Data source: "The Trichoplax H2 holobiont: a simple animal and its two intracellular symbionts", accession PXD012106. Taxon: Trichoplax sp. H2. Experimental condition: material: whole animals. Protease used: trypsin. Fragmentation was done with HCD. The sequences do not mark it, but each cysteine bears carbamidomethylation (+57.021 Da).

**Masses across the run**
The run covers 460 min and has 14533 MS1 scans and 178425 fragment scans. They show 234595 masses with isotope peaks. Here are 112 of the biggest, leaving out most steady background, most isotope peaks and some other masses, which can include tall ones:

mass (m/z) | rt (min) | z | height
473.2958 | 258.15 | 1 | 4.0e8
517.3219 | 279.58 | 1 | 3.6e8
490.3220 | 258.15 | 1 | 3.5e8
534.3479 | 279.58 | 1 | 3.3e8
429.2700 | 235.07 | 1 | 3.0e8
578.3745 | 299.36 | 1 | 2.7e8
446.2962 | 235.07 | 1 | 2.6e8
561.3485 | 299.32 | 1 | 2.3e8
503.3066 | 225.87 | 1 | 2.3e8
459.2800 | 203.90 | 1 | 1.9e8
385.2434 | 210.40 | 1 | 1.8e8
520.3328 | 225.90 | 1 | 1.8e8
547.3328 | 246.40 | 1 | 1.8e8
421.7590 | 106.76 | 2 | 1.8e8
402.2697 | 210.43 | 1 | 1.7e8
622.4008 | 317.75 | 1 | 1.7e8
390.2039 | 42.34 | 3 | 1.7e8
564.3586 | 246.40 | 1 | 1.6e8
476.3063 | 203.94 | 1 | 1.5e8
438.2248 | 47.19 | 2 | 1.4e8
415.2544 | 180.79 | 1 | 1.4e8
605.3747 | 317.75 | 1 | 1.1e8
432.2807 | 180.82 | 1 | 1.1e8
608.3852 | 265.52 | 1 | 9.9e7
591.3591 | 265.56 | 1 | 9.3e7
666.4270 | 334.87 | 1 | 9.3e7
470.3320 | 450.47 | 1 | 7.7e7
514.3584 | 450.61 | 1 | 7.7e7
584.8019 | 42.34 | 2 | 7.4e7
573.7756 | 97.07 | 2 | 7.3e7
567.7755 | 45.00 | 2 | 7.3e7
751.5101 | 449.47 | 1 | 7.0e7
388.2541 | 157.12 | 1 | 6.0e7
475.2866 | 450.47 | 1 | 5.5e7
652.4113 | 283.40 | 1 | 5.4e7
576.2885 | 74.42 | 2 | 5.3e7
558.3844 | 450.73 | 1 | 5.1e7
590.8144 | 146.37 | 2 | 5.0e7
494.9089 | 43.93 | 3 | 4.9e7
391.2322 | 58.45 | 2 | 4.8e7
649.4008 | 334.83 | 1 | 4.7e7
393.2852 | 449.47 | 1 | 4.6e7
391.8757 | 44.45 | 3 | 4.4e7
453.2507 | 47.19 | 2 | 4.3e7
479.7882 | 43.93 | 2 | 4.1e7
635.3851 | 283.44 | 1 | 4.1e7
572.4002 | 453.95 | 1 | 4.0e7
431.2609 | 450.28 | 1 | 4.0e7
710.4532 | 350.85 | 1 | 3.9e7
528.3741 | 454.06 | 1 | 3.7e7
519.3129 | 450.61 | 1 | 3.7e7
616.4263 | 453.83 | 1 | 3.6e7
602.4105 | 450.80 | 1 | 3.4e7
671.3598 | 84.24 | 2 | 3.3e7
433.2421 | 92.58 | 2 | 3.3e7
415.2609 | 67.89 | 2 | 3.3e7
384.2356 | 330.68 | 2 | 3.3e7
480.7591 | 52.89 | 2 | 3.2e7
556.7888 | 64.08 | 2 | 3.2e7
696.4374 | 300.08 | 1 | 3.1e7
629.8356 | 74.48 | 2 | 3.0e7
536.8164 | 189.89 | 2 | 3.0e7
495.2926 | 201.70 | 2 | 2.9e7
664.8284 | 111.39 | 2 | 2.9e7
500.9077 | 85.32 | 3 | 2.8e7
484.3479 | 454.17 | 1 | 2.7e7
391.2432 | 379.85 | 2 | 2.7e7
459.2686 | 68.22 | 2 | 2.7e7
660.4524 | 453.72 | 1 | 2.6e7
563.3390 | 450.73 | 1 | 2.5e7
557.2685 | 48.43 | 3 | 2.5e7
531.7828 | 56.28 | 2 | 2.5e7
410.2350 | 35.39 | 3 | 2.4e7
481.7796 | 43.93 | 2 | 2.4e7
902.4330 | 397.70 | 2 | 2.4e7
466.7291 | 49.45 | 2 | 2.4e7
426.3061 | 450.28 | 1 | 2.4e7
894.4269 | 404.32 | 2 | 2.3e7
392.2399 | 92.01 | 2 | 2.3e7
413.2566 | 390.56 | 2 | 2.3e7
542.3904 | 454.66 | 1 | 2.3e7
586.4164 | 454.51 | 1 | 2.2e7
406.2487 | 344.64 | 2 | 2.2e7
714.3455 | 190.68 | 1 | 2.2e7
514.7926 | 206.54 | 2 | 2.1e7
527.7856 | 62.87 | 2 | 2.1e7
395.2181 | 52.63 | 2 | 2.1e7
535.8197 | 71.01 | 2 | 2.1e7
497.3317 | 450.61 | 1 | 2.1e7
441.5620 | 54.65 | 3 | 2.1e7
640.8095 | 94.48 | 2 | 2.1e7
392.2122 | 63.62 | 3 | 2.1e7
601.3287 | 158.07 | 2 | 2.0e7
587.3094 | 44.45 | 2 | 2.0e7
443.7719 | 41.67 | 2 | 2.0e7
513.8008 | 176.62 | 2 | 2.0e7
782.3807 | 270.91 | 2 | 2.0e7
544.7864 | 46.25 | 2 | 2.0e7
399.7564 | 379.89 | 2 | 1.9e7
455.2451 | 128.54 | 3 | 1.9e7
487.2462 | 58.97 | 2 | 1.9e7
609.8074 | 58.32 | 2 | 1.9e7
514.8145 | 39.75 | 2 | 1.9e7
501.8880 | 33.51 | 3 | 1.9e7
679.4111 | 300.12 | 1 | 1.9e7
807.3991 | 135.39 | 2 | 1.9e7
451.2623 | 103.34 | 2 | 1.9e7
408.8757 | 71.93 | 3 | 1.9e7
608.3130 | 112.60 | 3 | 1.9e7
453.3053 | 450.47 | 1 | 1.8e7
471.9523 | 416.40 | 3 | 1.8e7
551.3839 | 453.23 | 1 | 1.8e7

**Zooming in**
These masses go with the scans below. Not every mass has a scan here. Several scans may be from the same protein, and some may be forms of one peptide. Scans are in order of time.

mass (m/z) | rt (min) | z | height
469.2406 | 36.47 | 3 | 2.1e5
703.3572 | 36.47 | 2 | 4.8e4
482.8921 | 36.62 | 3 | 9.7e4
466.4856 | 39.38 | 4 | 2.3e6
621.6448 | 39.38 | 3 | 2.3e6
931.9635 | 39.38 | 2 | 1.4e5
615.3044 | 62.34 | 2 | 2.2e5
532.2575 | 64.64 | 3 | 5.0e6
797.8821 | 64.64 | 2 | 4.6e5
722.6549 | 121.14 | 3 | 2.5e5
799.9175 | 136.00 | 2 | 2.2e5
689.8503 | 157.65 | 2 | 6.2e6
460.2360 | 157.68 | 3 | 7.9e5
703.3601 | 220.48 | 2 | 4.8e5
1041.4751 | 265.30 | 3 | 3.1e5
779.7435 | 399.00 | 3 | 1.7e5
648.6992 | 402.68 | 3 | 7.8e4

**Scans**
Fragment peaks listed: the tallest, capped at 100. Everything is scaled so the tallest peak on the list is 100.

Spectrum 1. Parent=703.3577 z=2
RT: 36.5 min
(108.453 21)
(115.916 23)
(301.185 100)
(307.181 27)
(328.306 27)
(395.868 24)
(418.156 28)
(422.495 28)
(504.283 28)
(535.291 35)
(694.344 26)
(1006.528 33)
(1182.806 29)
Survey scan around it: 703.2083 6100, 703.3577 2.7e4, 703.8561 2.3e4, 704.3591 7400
Call: EAAQDEVKPHPGK (confidence 90%)
From: Fatty acid desaturase domain-containing protein (TRIADDRAFT_33358, B3SCI5, Trichoplax adhaerens)
What each peak is: 301.185 [y3], 535.291 [y5], 694.344 [precursor-18^2], 1006.528 [y9]

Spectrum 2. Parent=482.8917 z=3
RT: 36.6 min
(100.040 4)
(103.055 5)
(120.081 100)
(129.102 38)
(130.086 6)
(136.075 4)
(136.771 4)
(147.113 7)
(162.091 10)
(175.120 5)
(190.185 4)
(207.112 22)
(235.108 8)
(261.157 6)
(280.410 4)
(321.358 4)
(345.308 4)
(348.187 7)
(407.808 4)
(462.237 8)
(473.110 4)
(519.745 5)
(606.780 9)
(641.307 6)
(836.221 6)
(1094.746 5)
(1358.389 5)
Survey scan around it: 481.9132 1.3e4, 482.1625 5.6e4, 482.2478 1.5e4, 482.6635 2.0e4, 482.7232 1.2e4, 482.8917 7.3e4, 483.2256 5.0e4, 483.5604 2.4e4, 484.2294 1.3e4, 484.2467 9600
Call: FSSSDSHHTISGGK (confidence 90%)
From: Peptidase M3A/M3B catalytic domain-containing protein (TRIADDRAFT_51263, B3RI46, Trichoplax adhaerens)
What each peak is: 120.081 [F immonium], 129.102 [y1-18], 130.086 [y1-17], 147.113 [y1], 207.112 [a2], 235.108 [b2], 261.157 [y3], 348.187 [y4], 462.237 [y9^2], 519.745 [y10^2], 606.780 [y12^2], 641.307 [y13-18^2]

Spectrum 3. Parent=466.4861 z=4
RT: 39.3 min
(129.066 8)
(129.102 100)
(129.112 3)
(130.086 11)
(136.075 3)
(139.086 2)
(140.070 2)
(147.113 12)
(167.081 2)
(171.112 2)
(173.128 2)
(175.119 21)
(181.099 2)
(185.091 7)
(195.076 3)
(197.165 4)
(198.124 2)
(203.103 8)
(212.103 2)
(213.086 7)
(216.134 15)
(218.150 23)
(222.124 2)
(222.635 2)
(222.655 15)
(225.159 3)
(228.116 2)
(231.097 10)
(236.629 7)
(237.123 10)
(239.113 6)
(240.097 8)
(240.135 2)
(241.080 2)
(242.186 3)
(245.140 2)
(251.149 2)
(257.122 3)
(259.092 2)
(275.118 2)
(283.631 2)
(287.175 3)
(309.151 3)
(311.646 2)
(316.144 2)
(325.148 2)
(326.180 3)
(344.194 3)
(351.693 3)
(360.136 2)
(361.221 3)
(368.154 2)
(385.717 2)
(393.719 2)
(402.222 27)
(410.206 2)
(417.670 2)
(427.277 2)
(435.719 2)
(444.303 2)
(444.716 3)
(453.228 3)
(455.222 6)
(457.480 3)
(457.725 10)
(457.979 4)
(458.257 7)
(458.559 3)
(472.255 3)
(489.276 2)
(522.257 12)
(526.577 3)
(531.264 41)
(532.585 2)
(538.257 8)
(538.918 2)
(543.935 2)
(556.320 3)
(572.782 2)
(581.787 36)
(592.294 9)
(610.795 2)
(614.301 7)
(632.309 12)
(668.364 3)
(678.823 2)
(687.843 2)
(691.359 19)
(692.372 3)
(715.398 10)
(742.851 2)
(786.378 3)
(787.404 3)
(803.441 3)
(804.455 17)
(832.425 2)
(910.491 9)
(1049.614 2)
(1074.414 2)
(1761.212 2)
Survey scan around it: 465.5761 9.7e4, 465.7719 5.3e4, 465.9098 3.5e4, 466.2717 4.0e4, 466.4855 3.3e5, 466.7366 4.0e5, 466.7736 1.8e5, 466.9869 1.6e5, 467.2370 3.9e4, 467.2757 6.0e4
Call: SKQQQTTEETEEIRR (confidence 99%)
From: 40S ribosomal protein S8 (TRIADDRAFT_32098, B3SA16, Trichoplax adhaerens)
What each peak is: 129.112 [R immonium], 175.119 [y1], 198.124 [b2-18], 216.134 [b2], 222.655 [y3^2], 228.116 [b4-17^2], 236.629 [b4^2], 287.175 [y4^2], 326.180 [b3-18], 344.194 [b3], 351.693 [y5^2], 360.136 [internal TEE], 402.222 [y6^2], 427.277 [y3-17], 444.303 [y3], 455.222 [b4-17], 472.255 [b4], 522.257 [y8-18^2], 531.264 [y8^2], 556.320 [y4-17], 572.782 [y9-18^2], 581.787 [y9^2], 632.309 [y10^2], 803.441 [y6]

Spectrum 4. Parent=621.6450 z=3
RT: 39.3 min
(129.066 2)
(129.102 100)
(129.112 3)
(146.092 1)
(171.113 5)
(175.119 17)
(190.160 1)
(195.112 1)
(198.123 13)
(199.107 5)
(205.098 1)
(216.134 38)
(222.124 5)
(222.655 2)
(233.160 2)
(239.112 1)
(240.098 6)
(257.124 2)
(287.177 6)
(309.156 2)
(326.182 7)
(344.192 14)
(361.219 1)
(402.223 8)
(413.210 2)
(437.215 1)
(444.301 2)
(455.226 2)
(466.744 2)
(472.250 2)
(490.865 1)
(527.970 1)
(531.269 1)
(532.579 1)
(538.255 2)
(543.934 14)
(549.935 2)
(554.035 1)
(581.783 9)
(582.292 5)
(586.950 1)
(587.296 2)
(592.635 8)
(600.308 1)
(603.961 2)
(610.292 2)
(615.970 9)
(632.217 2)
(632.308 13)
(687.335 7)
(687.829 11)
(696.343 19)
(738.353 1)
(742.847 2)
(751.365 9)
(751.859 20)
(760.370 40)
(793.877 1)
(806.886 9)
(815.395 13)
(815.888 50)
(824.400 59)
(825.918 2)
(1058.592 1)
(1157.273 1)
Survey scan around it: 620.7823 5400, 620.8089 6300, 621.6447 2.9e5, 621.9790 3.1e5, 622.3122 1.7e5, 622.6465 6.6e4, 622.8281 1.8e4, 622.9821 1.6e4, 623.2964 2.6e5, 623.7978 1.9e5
Same neutral mass as scan 3, at another charge and at about the same time. The peaks in common include scan 3's y1, y3, y3^2, y4^2, y6^2, y8^2, y9^2 and y10^2.
Call: SKQQQTTEETEEIRR (confidence 99%)
From: 40S ribosomal protein S8 (TRIADDRAFT_32098, B3SA16, Trichoplax adhaerens)
What each peak is: 129.112 [R immonium], 175.119 [y1], 198.123 [b2-18], 199.107 [b2-17], 216.134 [b2], 222.655 [y3^2], 257.124 [internal QQ], 287.177 [y4^2], 326.182 [b3-18], 344.192 [b3], 402.223 [y6^2], 444.301 [y3], 455.226 [b4-17], 466.744 [y7^2], 472.250 [b4], 531.269 [y8^2], 549.935 [y13^3], 581.783 [y9^2], 582.292 [b5-18], 592.635 [y14^3], 600.308 [b5], 615.970 [precursor-17^3], 632.308 [y10^2], 687.335 [y11-18^2], 687.829 [y11-17^2], 696.343 [y11^2], 751.365 [y12-18^2], 751.859 [y12-17^2], 760.370 [y12^2], 815.395 [y13-18^2], 815.888 [y13-17^2], 824.400 [y13^2]

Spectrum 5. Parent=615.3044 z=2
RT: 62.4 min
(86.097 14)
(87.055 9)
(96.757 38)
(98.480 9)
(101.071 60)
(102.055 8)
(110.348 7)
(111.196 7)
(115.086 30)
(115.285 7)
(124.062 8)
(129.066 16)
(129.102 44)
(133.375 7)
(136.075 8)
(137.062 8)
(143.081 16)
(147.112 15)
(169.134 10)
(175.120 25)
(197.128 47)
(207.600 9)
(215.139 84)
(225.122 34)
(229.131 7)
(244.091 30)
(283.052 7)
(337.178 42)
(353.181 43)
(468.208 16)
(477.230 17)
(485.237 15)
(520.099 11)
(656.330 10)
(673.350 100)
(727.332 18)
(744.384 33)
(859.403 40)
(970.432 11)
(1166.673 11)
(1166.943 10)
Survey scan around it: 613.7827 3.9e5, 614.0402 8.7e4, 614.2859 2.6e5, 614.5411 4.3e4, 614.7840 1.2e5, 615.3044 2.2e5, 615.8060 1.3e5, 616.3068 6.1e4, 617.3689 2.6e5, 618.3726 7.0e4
Call: EIQDAPVDNTK (confidence 99%)
From: PWI domain-containing protein (TRIADDRAFT_61221, B3SAD4, Trichoplax adhaerens)
What each peak is: 86.097 [L/I immonium], 87.055 [N immonium], 101.071 [Q immonium], 102.055 [a1], 129.102 [y1-18], 147.112 [y1], 169.134 [internal PV-28], 197.128 [internal PV], 215.139 [a2], 225.122 [b2-18], 244.091 [internal QD], 337.178 [y6^2], 353.181 [b3-18], 468.208 [b4-18], 477.230 [y4], 485.237 [y9-18^2], 656.330 [y6-17], 673.350 [y6], 744.384 [y7], 859.403 [y8], 970.432 [y9-17]

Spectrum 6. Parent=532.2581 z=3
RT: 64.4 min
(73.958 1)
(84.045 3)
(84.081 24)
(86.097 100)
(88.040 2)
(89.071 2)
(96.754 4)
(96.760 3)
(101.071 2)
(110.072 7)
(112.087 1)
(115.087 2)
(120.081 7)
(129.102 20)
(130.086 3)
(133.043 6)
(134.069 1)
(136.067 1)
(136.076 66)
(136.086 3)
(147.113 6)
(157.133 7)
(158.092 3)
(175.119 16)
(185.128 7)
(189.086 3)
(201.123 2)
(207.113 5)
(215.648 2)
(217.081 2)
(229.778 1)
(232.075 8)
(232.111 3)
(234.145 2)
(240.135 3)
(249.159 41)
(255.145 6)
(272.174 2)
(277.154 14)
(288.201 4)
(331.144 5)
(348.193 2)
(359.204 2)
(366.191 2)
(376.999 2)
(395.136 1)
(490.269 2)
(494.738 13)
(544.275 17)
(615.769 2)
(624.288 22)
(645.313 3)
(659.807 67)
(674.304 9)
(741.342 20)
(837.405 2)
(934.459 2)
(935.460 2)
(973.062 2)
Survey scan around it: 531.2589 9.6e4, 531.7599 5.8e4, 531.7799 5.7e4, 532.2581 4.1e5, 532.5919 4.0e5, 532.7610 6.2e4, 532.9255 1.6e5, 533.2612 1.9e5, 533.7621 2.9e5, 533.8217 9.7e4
Call: IYACVASRPGQCGR (confidence 99%)
From: 40S ribosomal protein S8 (TRIADDRAFT_32098, B3SA16, Trichoplax adhaerens)
What each peak is: 84.045 [Q-17 immonium], 86.097 [L/I immonium], 101.071 [Q immonium], 112.087 [R-17 immonium], 133.043 [C(cam) immonium], 136.076 [Y immonium], 158.092 [y1-17], 175.119 [y1], 232.075 [internal AC], 249.159 [a2], 277.154 [b2], 331.144 [internal ACV], 348.193 [b3], 395.136 [internal YAC], 494.738 [y9^2], 544.275 [y10^2], 615.769 [y11-17^2], 624.288 [y11^2], 659.807 [y12^2], 674.304 [y6], 741.342 [y13^2]

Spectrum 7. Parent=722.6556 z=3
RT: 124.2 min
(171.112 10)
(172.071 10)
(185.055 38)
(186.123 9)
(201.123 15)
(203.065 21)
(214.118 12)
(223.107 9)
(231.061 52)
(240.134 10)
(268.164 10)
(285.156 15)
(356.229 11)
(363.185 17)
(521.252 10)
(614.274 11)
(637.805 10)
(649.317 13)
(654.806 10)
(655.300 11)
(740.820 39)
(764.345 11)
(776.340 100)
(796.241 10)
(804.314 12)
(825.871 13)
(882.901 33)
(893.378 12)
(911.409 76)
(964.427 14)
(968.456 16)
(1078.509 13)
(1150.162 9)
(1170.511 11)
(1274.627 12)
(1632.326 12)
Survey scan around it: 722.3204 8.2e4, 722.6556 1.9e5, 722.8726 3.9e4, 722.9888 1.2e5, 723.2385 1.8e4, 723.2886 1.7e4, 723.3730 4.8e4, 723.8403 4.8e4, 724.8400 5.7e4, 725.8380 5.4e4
Call: unidentified

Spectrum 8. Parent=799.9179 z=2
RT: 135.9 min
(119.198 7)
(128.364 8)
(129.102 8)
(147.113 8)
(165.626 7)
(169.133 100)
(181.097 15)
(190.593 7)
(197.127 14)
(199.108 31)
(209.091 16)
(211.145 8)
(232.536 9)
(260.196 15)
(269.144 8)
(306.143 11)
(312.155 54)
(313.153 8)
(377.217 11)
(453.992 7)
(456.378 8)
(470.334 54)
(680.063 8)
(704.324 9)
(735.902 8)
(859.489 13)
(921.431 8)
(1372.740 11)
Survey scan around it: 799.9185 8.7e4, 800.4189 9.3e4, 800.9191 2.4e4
Call: EPPVDTTSSSQPIIK (confidence 90%)
From: PWI domain-containing protein (TRIADDRAFT_61221, B3SAD4, Trichoplax adhaerens)
What each peak is: 129.102 [y1-18], 147.113 [y1], 199.108 [a2], 209.091 [b2-18], 260.196 [y2], 306.143 [b3-18], 312.155 [internal PVD], 313.153 [internal SQP], 470.334 [y4], 859.489 [y8], 1372.740 [y13]

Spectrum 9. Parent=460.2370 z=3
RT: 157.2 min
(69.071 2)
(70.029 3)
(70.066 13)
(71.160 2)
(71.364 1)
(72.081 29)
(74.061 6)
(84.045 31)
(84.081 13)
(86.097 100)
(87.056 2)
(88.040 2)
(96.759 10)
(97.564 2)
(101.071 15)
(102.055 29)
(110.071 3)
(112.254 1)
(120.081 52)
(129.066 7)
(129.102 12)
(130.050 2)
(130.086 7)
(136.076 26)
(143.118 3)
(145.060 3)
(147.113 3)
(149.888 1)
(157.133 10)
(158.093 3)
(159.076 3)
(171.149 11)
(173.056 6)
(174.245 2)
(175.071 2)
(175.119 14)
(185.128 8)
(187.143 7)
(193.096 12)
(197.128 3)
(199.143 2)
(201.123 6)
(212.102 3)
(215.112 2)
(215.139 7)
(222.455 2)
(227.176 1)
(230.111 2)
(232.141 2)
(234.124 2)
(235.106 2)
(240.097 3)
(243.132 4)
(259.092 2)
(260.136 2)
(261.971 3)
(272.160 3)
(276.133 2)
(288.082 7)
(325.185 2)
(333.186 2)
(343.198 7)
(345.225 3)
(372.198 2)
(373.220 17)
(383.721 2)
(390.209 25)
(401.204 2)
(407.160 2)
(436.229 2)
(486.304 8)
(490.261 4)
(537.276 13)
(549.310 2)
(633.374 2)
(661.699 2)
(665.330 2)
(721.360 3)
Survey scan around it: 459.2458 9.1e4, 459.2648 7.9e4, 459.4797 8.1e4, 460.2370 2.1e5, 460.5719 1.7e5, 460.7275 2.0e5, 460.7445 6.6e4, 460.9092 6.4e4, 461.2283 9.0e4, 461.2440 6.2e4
Call: IASALEEQFGTGR (confidence 99%)
From: 40S ribosomal protein S8 (TRIADDRAFT_32098, B3SA16, Trichoplax adhaerens)
What each peak is: 74.061 [T immonium], 84.045 [E-18 immonium], 86.097 [L/I immonium], 101.071 [Q immonium], 102.055 [E immonium], 120.081 [F immonium], 157.133 [a2], 158.093 [y1-17], 159.076 [internal AS], 175.119 [y1], 185.128 [b2], 212.102 [internal ASA-18], 215.112 [y2-17], 215.139 [internal LE-28], 230.111 [internal ASA], 232.141 [y2], 243.132 [internal LE], 259.092 [internal EE], 260.136 [y5-18^2], 272.160 [b3], 276.133 [internal QF], 325.185 [b4-18], 333.186 [y3], 343.198 [b4], 372.198 [y4-18], 390.209 [y4], 401.204 [internal SALE], 537.276 [y5], 665.330 [y6]

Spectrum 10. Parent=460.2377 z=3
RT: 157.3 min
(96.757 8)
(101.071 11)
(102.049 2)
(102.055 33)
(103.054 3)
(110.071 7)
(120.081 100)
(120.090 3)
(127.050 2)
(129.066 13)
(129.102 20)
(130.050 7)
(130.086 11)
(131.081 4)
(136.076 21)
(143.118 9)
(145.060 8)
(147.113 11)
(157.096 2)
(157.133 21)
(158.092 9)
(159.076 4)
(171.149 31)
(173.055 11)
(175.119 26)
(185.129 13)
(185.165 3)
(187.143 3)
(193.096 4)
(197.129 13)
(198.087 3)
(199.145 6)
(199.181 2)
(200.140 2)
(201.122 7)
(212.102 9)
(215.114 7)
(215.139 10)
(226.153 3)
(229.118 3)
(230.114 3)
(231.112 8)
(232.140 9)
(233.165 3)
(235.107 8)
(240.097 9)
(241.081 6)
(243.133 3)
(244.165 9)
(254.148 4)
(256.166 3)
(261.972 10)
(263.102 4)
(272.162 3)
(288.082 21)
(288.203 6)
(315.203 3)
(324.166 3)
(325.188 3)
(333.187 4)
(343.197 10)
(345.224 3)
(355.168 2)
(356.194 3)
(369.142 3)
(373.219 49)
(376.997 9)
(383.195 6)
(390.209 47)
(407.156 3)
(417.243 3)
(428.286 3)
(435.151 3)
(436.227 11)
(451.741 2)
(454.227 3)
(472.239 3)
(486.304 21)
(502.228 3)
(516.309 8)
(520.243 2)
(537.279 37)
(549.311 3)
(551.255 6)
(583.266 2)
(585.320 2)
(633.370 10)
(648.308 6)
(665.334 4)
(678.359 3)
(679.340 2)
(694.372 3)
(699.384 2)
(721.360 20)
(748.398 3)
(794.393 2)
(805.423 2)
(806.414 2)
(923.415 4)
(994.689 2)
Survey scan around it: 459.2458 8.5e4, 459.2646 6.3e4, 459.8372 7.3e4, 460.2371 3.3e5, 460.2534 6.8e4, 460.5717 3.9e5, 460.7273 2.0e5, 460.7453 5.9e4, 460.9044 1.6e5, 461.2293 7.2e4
Same precursor as scan 9 and at about the same time. Shared peaks include that scan's b3, b4, y1, y2, y3, y4, y5 and y6.
Call: IASALEEQFGTGR (confidence 99%)
From: 40S ribosomal protein S8 (TRIADDRAFT_32098, B3SA16, Trichoplax adhaerens)
What each peak is: 101.071 [Q immonium], 102.055 [E immonium], 120.081 [F immonium], 157.133 [a2], 158.092 [y1-17], 175.119 [y1], 185.129 [b2], 212.102 [internal ASA-18], 215.114 [y2-17], 230.114 [internal ASA], 232.140 [y2], 244.165 [a3], 254.148 [b3-18], 272.162 [b3], 315.203 [a4], 324.166 [y6-18^2], 325.188 [b4-18], 333.187 [y3], 343.197 [b4], 390.209 [y4], 454.227 [precursor-18^3], 520.243 [y5-17], 537.279 [y5], 585.320 [b6], 648.308 [y6-17], 665.334 [y6], 923.415 [y8]
Likely co-fragmented peptide: VVGIDFGGR, charge 2, m/z 460.25; its peaks: 199.145 [b2], 256.166 [b3], 436.227 [y4], 551.255 [y5], 721.360 [y7]

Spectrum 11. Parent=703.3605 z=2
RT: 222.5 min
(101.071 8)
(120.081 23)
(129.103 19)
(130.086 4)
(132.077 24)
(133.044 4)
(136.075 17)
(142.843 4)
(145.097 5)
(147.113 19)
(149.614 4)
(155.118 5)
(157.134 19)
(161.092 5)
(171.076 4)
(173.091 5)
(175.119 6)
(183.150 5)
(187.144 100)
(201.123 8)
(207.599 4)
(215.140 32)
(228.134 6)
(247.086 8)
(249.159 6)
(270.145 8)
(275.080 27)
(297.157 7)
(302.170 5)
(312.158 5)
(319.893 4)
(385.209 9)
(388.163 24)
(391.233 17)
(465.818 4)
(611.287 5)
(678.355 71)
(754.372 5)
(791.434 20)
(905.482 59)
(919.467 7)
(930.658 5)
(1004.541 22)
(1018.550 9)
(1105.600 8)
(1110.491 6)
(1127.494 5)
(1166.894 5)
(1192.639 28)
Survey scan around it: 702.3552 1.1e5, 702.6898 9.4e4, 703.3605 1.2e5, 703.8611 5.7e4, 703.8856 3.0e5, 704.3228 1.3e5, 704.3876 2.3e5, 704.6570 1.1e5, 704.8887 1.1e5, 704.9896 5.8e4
Call: NCIVQIDATPFK (confidence 99%)
From: 40S ribosomal protein S8 (TRIADDRAFT_32098, B3SA16, Trichoplax adhaerens)
What each peak is: 101.071 [Q immonium], 120.081 [F immonium], 129.103 [y1-18], 130.086 [y1-17], 133.044 [C(cam) immonium], 147.113 [y1], 247.086 [a2], 270.145 [internal ATP], 275.080 [b2], 388.163 [b3], 391.233 [y3], 678.355 [y6], 791.434 [y7], 1018.550 [y9]

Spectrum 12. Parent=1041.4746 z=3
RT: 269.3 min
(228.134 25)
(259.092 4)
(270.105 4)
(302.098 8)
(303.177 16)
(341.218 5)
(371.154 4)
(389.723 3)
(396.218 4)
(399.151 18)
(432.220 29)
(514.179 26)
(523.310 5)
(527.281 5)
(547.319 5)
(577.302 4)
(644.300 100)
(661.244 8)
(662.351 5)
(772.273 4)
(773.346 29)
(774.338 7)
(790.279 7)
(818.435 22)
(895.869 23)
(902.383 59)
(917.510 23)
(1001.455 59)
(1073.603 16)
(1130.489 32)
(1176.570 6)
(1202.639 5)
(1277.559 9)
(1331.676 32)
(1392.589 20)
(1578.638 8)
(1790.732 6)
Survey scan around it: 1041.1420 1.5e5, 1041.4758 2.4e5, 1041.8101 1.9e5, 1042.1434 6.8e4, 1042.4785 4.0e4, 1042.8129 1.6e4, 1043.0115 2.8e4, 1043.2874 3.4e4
Call: not identified

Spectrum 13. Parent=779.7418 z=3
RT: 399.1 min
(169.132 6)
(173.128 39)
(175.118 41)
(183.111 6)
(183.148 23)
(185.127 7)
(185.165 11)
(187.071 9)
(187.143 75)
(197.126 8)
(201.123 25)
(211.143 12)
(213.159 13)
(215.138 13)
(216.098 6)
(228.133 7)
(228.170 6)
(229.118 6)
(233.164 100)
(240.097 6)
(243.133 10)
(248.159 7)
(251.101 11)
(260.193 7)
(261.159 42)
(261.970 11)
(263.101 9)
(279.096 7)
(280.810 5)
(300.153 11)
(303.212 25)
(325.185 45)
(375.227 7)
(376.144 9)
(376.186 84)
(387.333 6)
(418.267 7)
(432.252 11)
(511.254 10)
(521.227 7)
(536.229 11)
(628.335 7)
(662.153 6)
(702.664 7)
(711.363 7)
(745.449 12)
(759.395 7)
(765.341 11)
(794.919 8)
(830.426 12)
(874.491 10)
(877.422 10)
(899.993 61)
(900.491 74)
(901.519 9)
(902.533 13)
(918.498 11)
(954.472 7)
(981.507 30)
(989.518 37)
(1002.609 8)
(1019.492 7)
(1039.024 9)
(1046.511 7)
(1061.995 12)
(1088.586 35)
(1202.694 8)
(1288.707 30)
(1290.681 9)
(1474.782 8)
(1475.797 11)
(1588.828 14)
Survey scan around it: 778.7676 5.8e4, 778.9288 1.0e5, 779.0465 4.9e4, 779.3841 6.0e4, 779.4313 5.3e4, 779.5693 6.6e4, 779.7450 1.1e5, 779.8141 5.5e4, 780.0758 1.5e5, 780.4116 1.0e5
Call: LFDYPLNWSLVDESLIEKR (confidence 99%)
From: PWI domain-containing protein (TRIADDRAFT_61221, B3SAD4, Trichoplax adhaerens)
What each peak is: 173.128 [internal SL-28], 175.118 [y1], 183.111 [internal SL-18], 183.148 [internal PL-28], 185.165 [internal LV-28], 201.123 [internal SL], 211.143 [internal PL], 213.159 [internal LV], 215.138 [internal IE-28], 228.133 [internal LN], 233.164 [a2], 243.133 [internal IE], 251.101 [internal DY-28], 261.159 [b2], 263.101 [internal FD], 279.096 [internal DY], 303.212 [y2], 325.185 [internal PLN], 376.186 [b3], 432.252 [y3], 521.227 [b4-18], 745.449 [y6], 794.919 [y13^2], 874.491 [y7], 899.993 [y15^2], 900.491 [y15^2+i], 981.507 [y16^2], 989.518 [y8], 1039.024 [y17^2], 1088.586 [y9], 1288.707 [y11], 1474.782 [y12], 1475.797 [y12+i], 1588.828 [y13]

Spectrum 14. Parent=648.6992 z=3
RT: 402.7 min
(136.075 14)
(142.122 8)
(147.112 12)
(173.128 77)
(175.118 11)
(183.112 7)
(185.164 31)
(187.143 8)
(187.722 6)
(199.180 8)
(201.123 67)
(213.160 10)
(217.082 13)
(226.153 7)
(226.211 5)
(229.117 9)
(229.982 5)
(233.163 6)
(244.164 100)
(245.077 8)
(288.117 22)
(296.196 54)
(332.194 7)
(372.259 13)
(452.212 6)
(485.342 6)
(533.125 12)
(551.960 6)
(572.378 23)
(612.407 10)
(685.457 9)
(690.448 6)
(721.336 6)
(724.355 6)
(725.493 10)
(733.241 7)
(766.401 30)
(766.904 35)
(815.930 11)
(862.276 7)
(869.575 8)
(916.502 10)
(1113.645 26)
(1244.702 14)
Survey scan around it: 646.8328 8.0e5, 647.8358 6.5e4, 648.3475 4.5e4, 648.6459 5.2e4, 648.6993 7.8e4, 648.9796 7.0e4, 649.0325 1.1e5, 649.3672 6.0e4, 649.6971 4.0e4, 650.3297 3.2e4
Call: ISLVTDAMEDALLSLKPK (confidence 90%)
From: Uncharacterized protein (TRIADDRAFT_15365, B3RT67, Trichoplax adhaerens)
What each peak is: 147.112 [y1], 173.128 [a2], 183.112 [b2-18], 185.164 [internal LV-28], 201.123 [b2], 213.160 [internal LV], 217.082 [internal TD], 226.153 [y2-18], 244.164 [y2], 245.077 [internal ED], 288.117 [internal TDA], 296.196 [b3-18], 372.259 [y3], 485.342 [y4], 572.378 [y5], 685.457 [y6], 766.401 [y14^2], 766.904 [y14^2+i], 815.930 [y15^2], 869.575 [y8], 1113.645 [y10]

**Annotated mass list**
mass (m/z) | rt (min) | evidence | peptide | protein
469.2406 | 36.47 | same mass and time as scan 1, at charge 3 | EAAQDEVKPHPGK | Fatty acid desaturase domain-containing protein (B3SCI5)
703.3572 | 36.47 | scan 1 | EAAQDEVKPHPGK | Fatty acid desaturase domain-containing protein (B3SCI5)
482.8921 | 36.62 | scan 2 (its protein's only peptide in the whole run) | FSSSDSHHTISGGK | Peptidase M3A/M3B catalytic domain-containing protein (B3RI46) (rests on one peptide)
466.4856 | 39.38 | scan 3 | SKQQQTTEETEEIRR | 40S ribosomal protein S8 (B3SA16)
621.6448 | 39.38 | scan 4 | SKQQQTTEETEEIRR | 40S ribosomal protein S8 (B3SA16)
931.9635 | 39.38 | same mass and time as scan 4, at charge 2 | SKQQQTTEETEEIRR | 40S ribosomal protein S8 (B3SA16)
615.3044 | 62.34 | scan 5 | EIQDAPVDNTK | PWI domain-containing protein (B3SAD4)
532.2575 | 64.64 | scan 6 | IYACVASRPGQCGR | 40S ribosomal protein S8 (B3SA16)
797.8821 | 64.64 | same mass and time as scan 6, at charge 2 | IYACVASRPGQCGR | 40S ribosomal protein S8 (B3SA16)
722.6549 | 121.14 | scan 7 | unlabelled | -
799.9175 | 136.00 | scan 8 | EPPVDTTSSSQPIIK | PWI domain-containing protein (B3SAD4)
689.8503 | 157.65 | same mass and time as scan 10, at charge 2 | IASALEEQFGTGR | 40S ribosomal protein S8 (B3SA16)
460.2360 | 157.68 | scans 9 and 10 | IASALEEQFGTGR | 40S ribosomal protein S8 (B3SA16)
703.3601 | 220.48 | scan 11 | NCIVQIDATPFK | 40S ribosomal protein S8 (B3SA16)
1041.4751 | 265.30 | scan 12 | unlabelled | -
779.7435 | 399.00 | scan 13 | LFDYPLNWSLVDESLIEKR | PWI domain-containing protein (B3SAD4)
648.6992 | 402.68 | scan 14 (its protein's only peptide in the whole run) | ISLVTDAMEDALLSLKPK | Uncharacterized protein (B3RT67) (rests on one peptide)

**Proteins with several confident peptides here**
- Scans 3, 4, 6, 9, 10 and 11: 4 peptides of 40S ribosomal protein S8 (TRIADDRAFT_32098, B3SA16, Trichoplax adhaerens). These scans cover residues 102-113, 129-143 and 160-186 of its 210 residues.
- Scans 5, 8 and 13: 3 peptides of PWI domain-containing protein (TRIADDRAFT_61221, B3SAD4, Trichoplax adhaerens). These scans cover residues 470-495 and 606-624 of its 699 residues.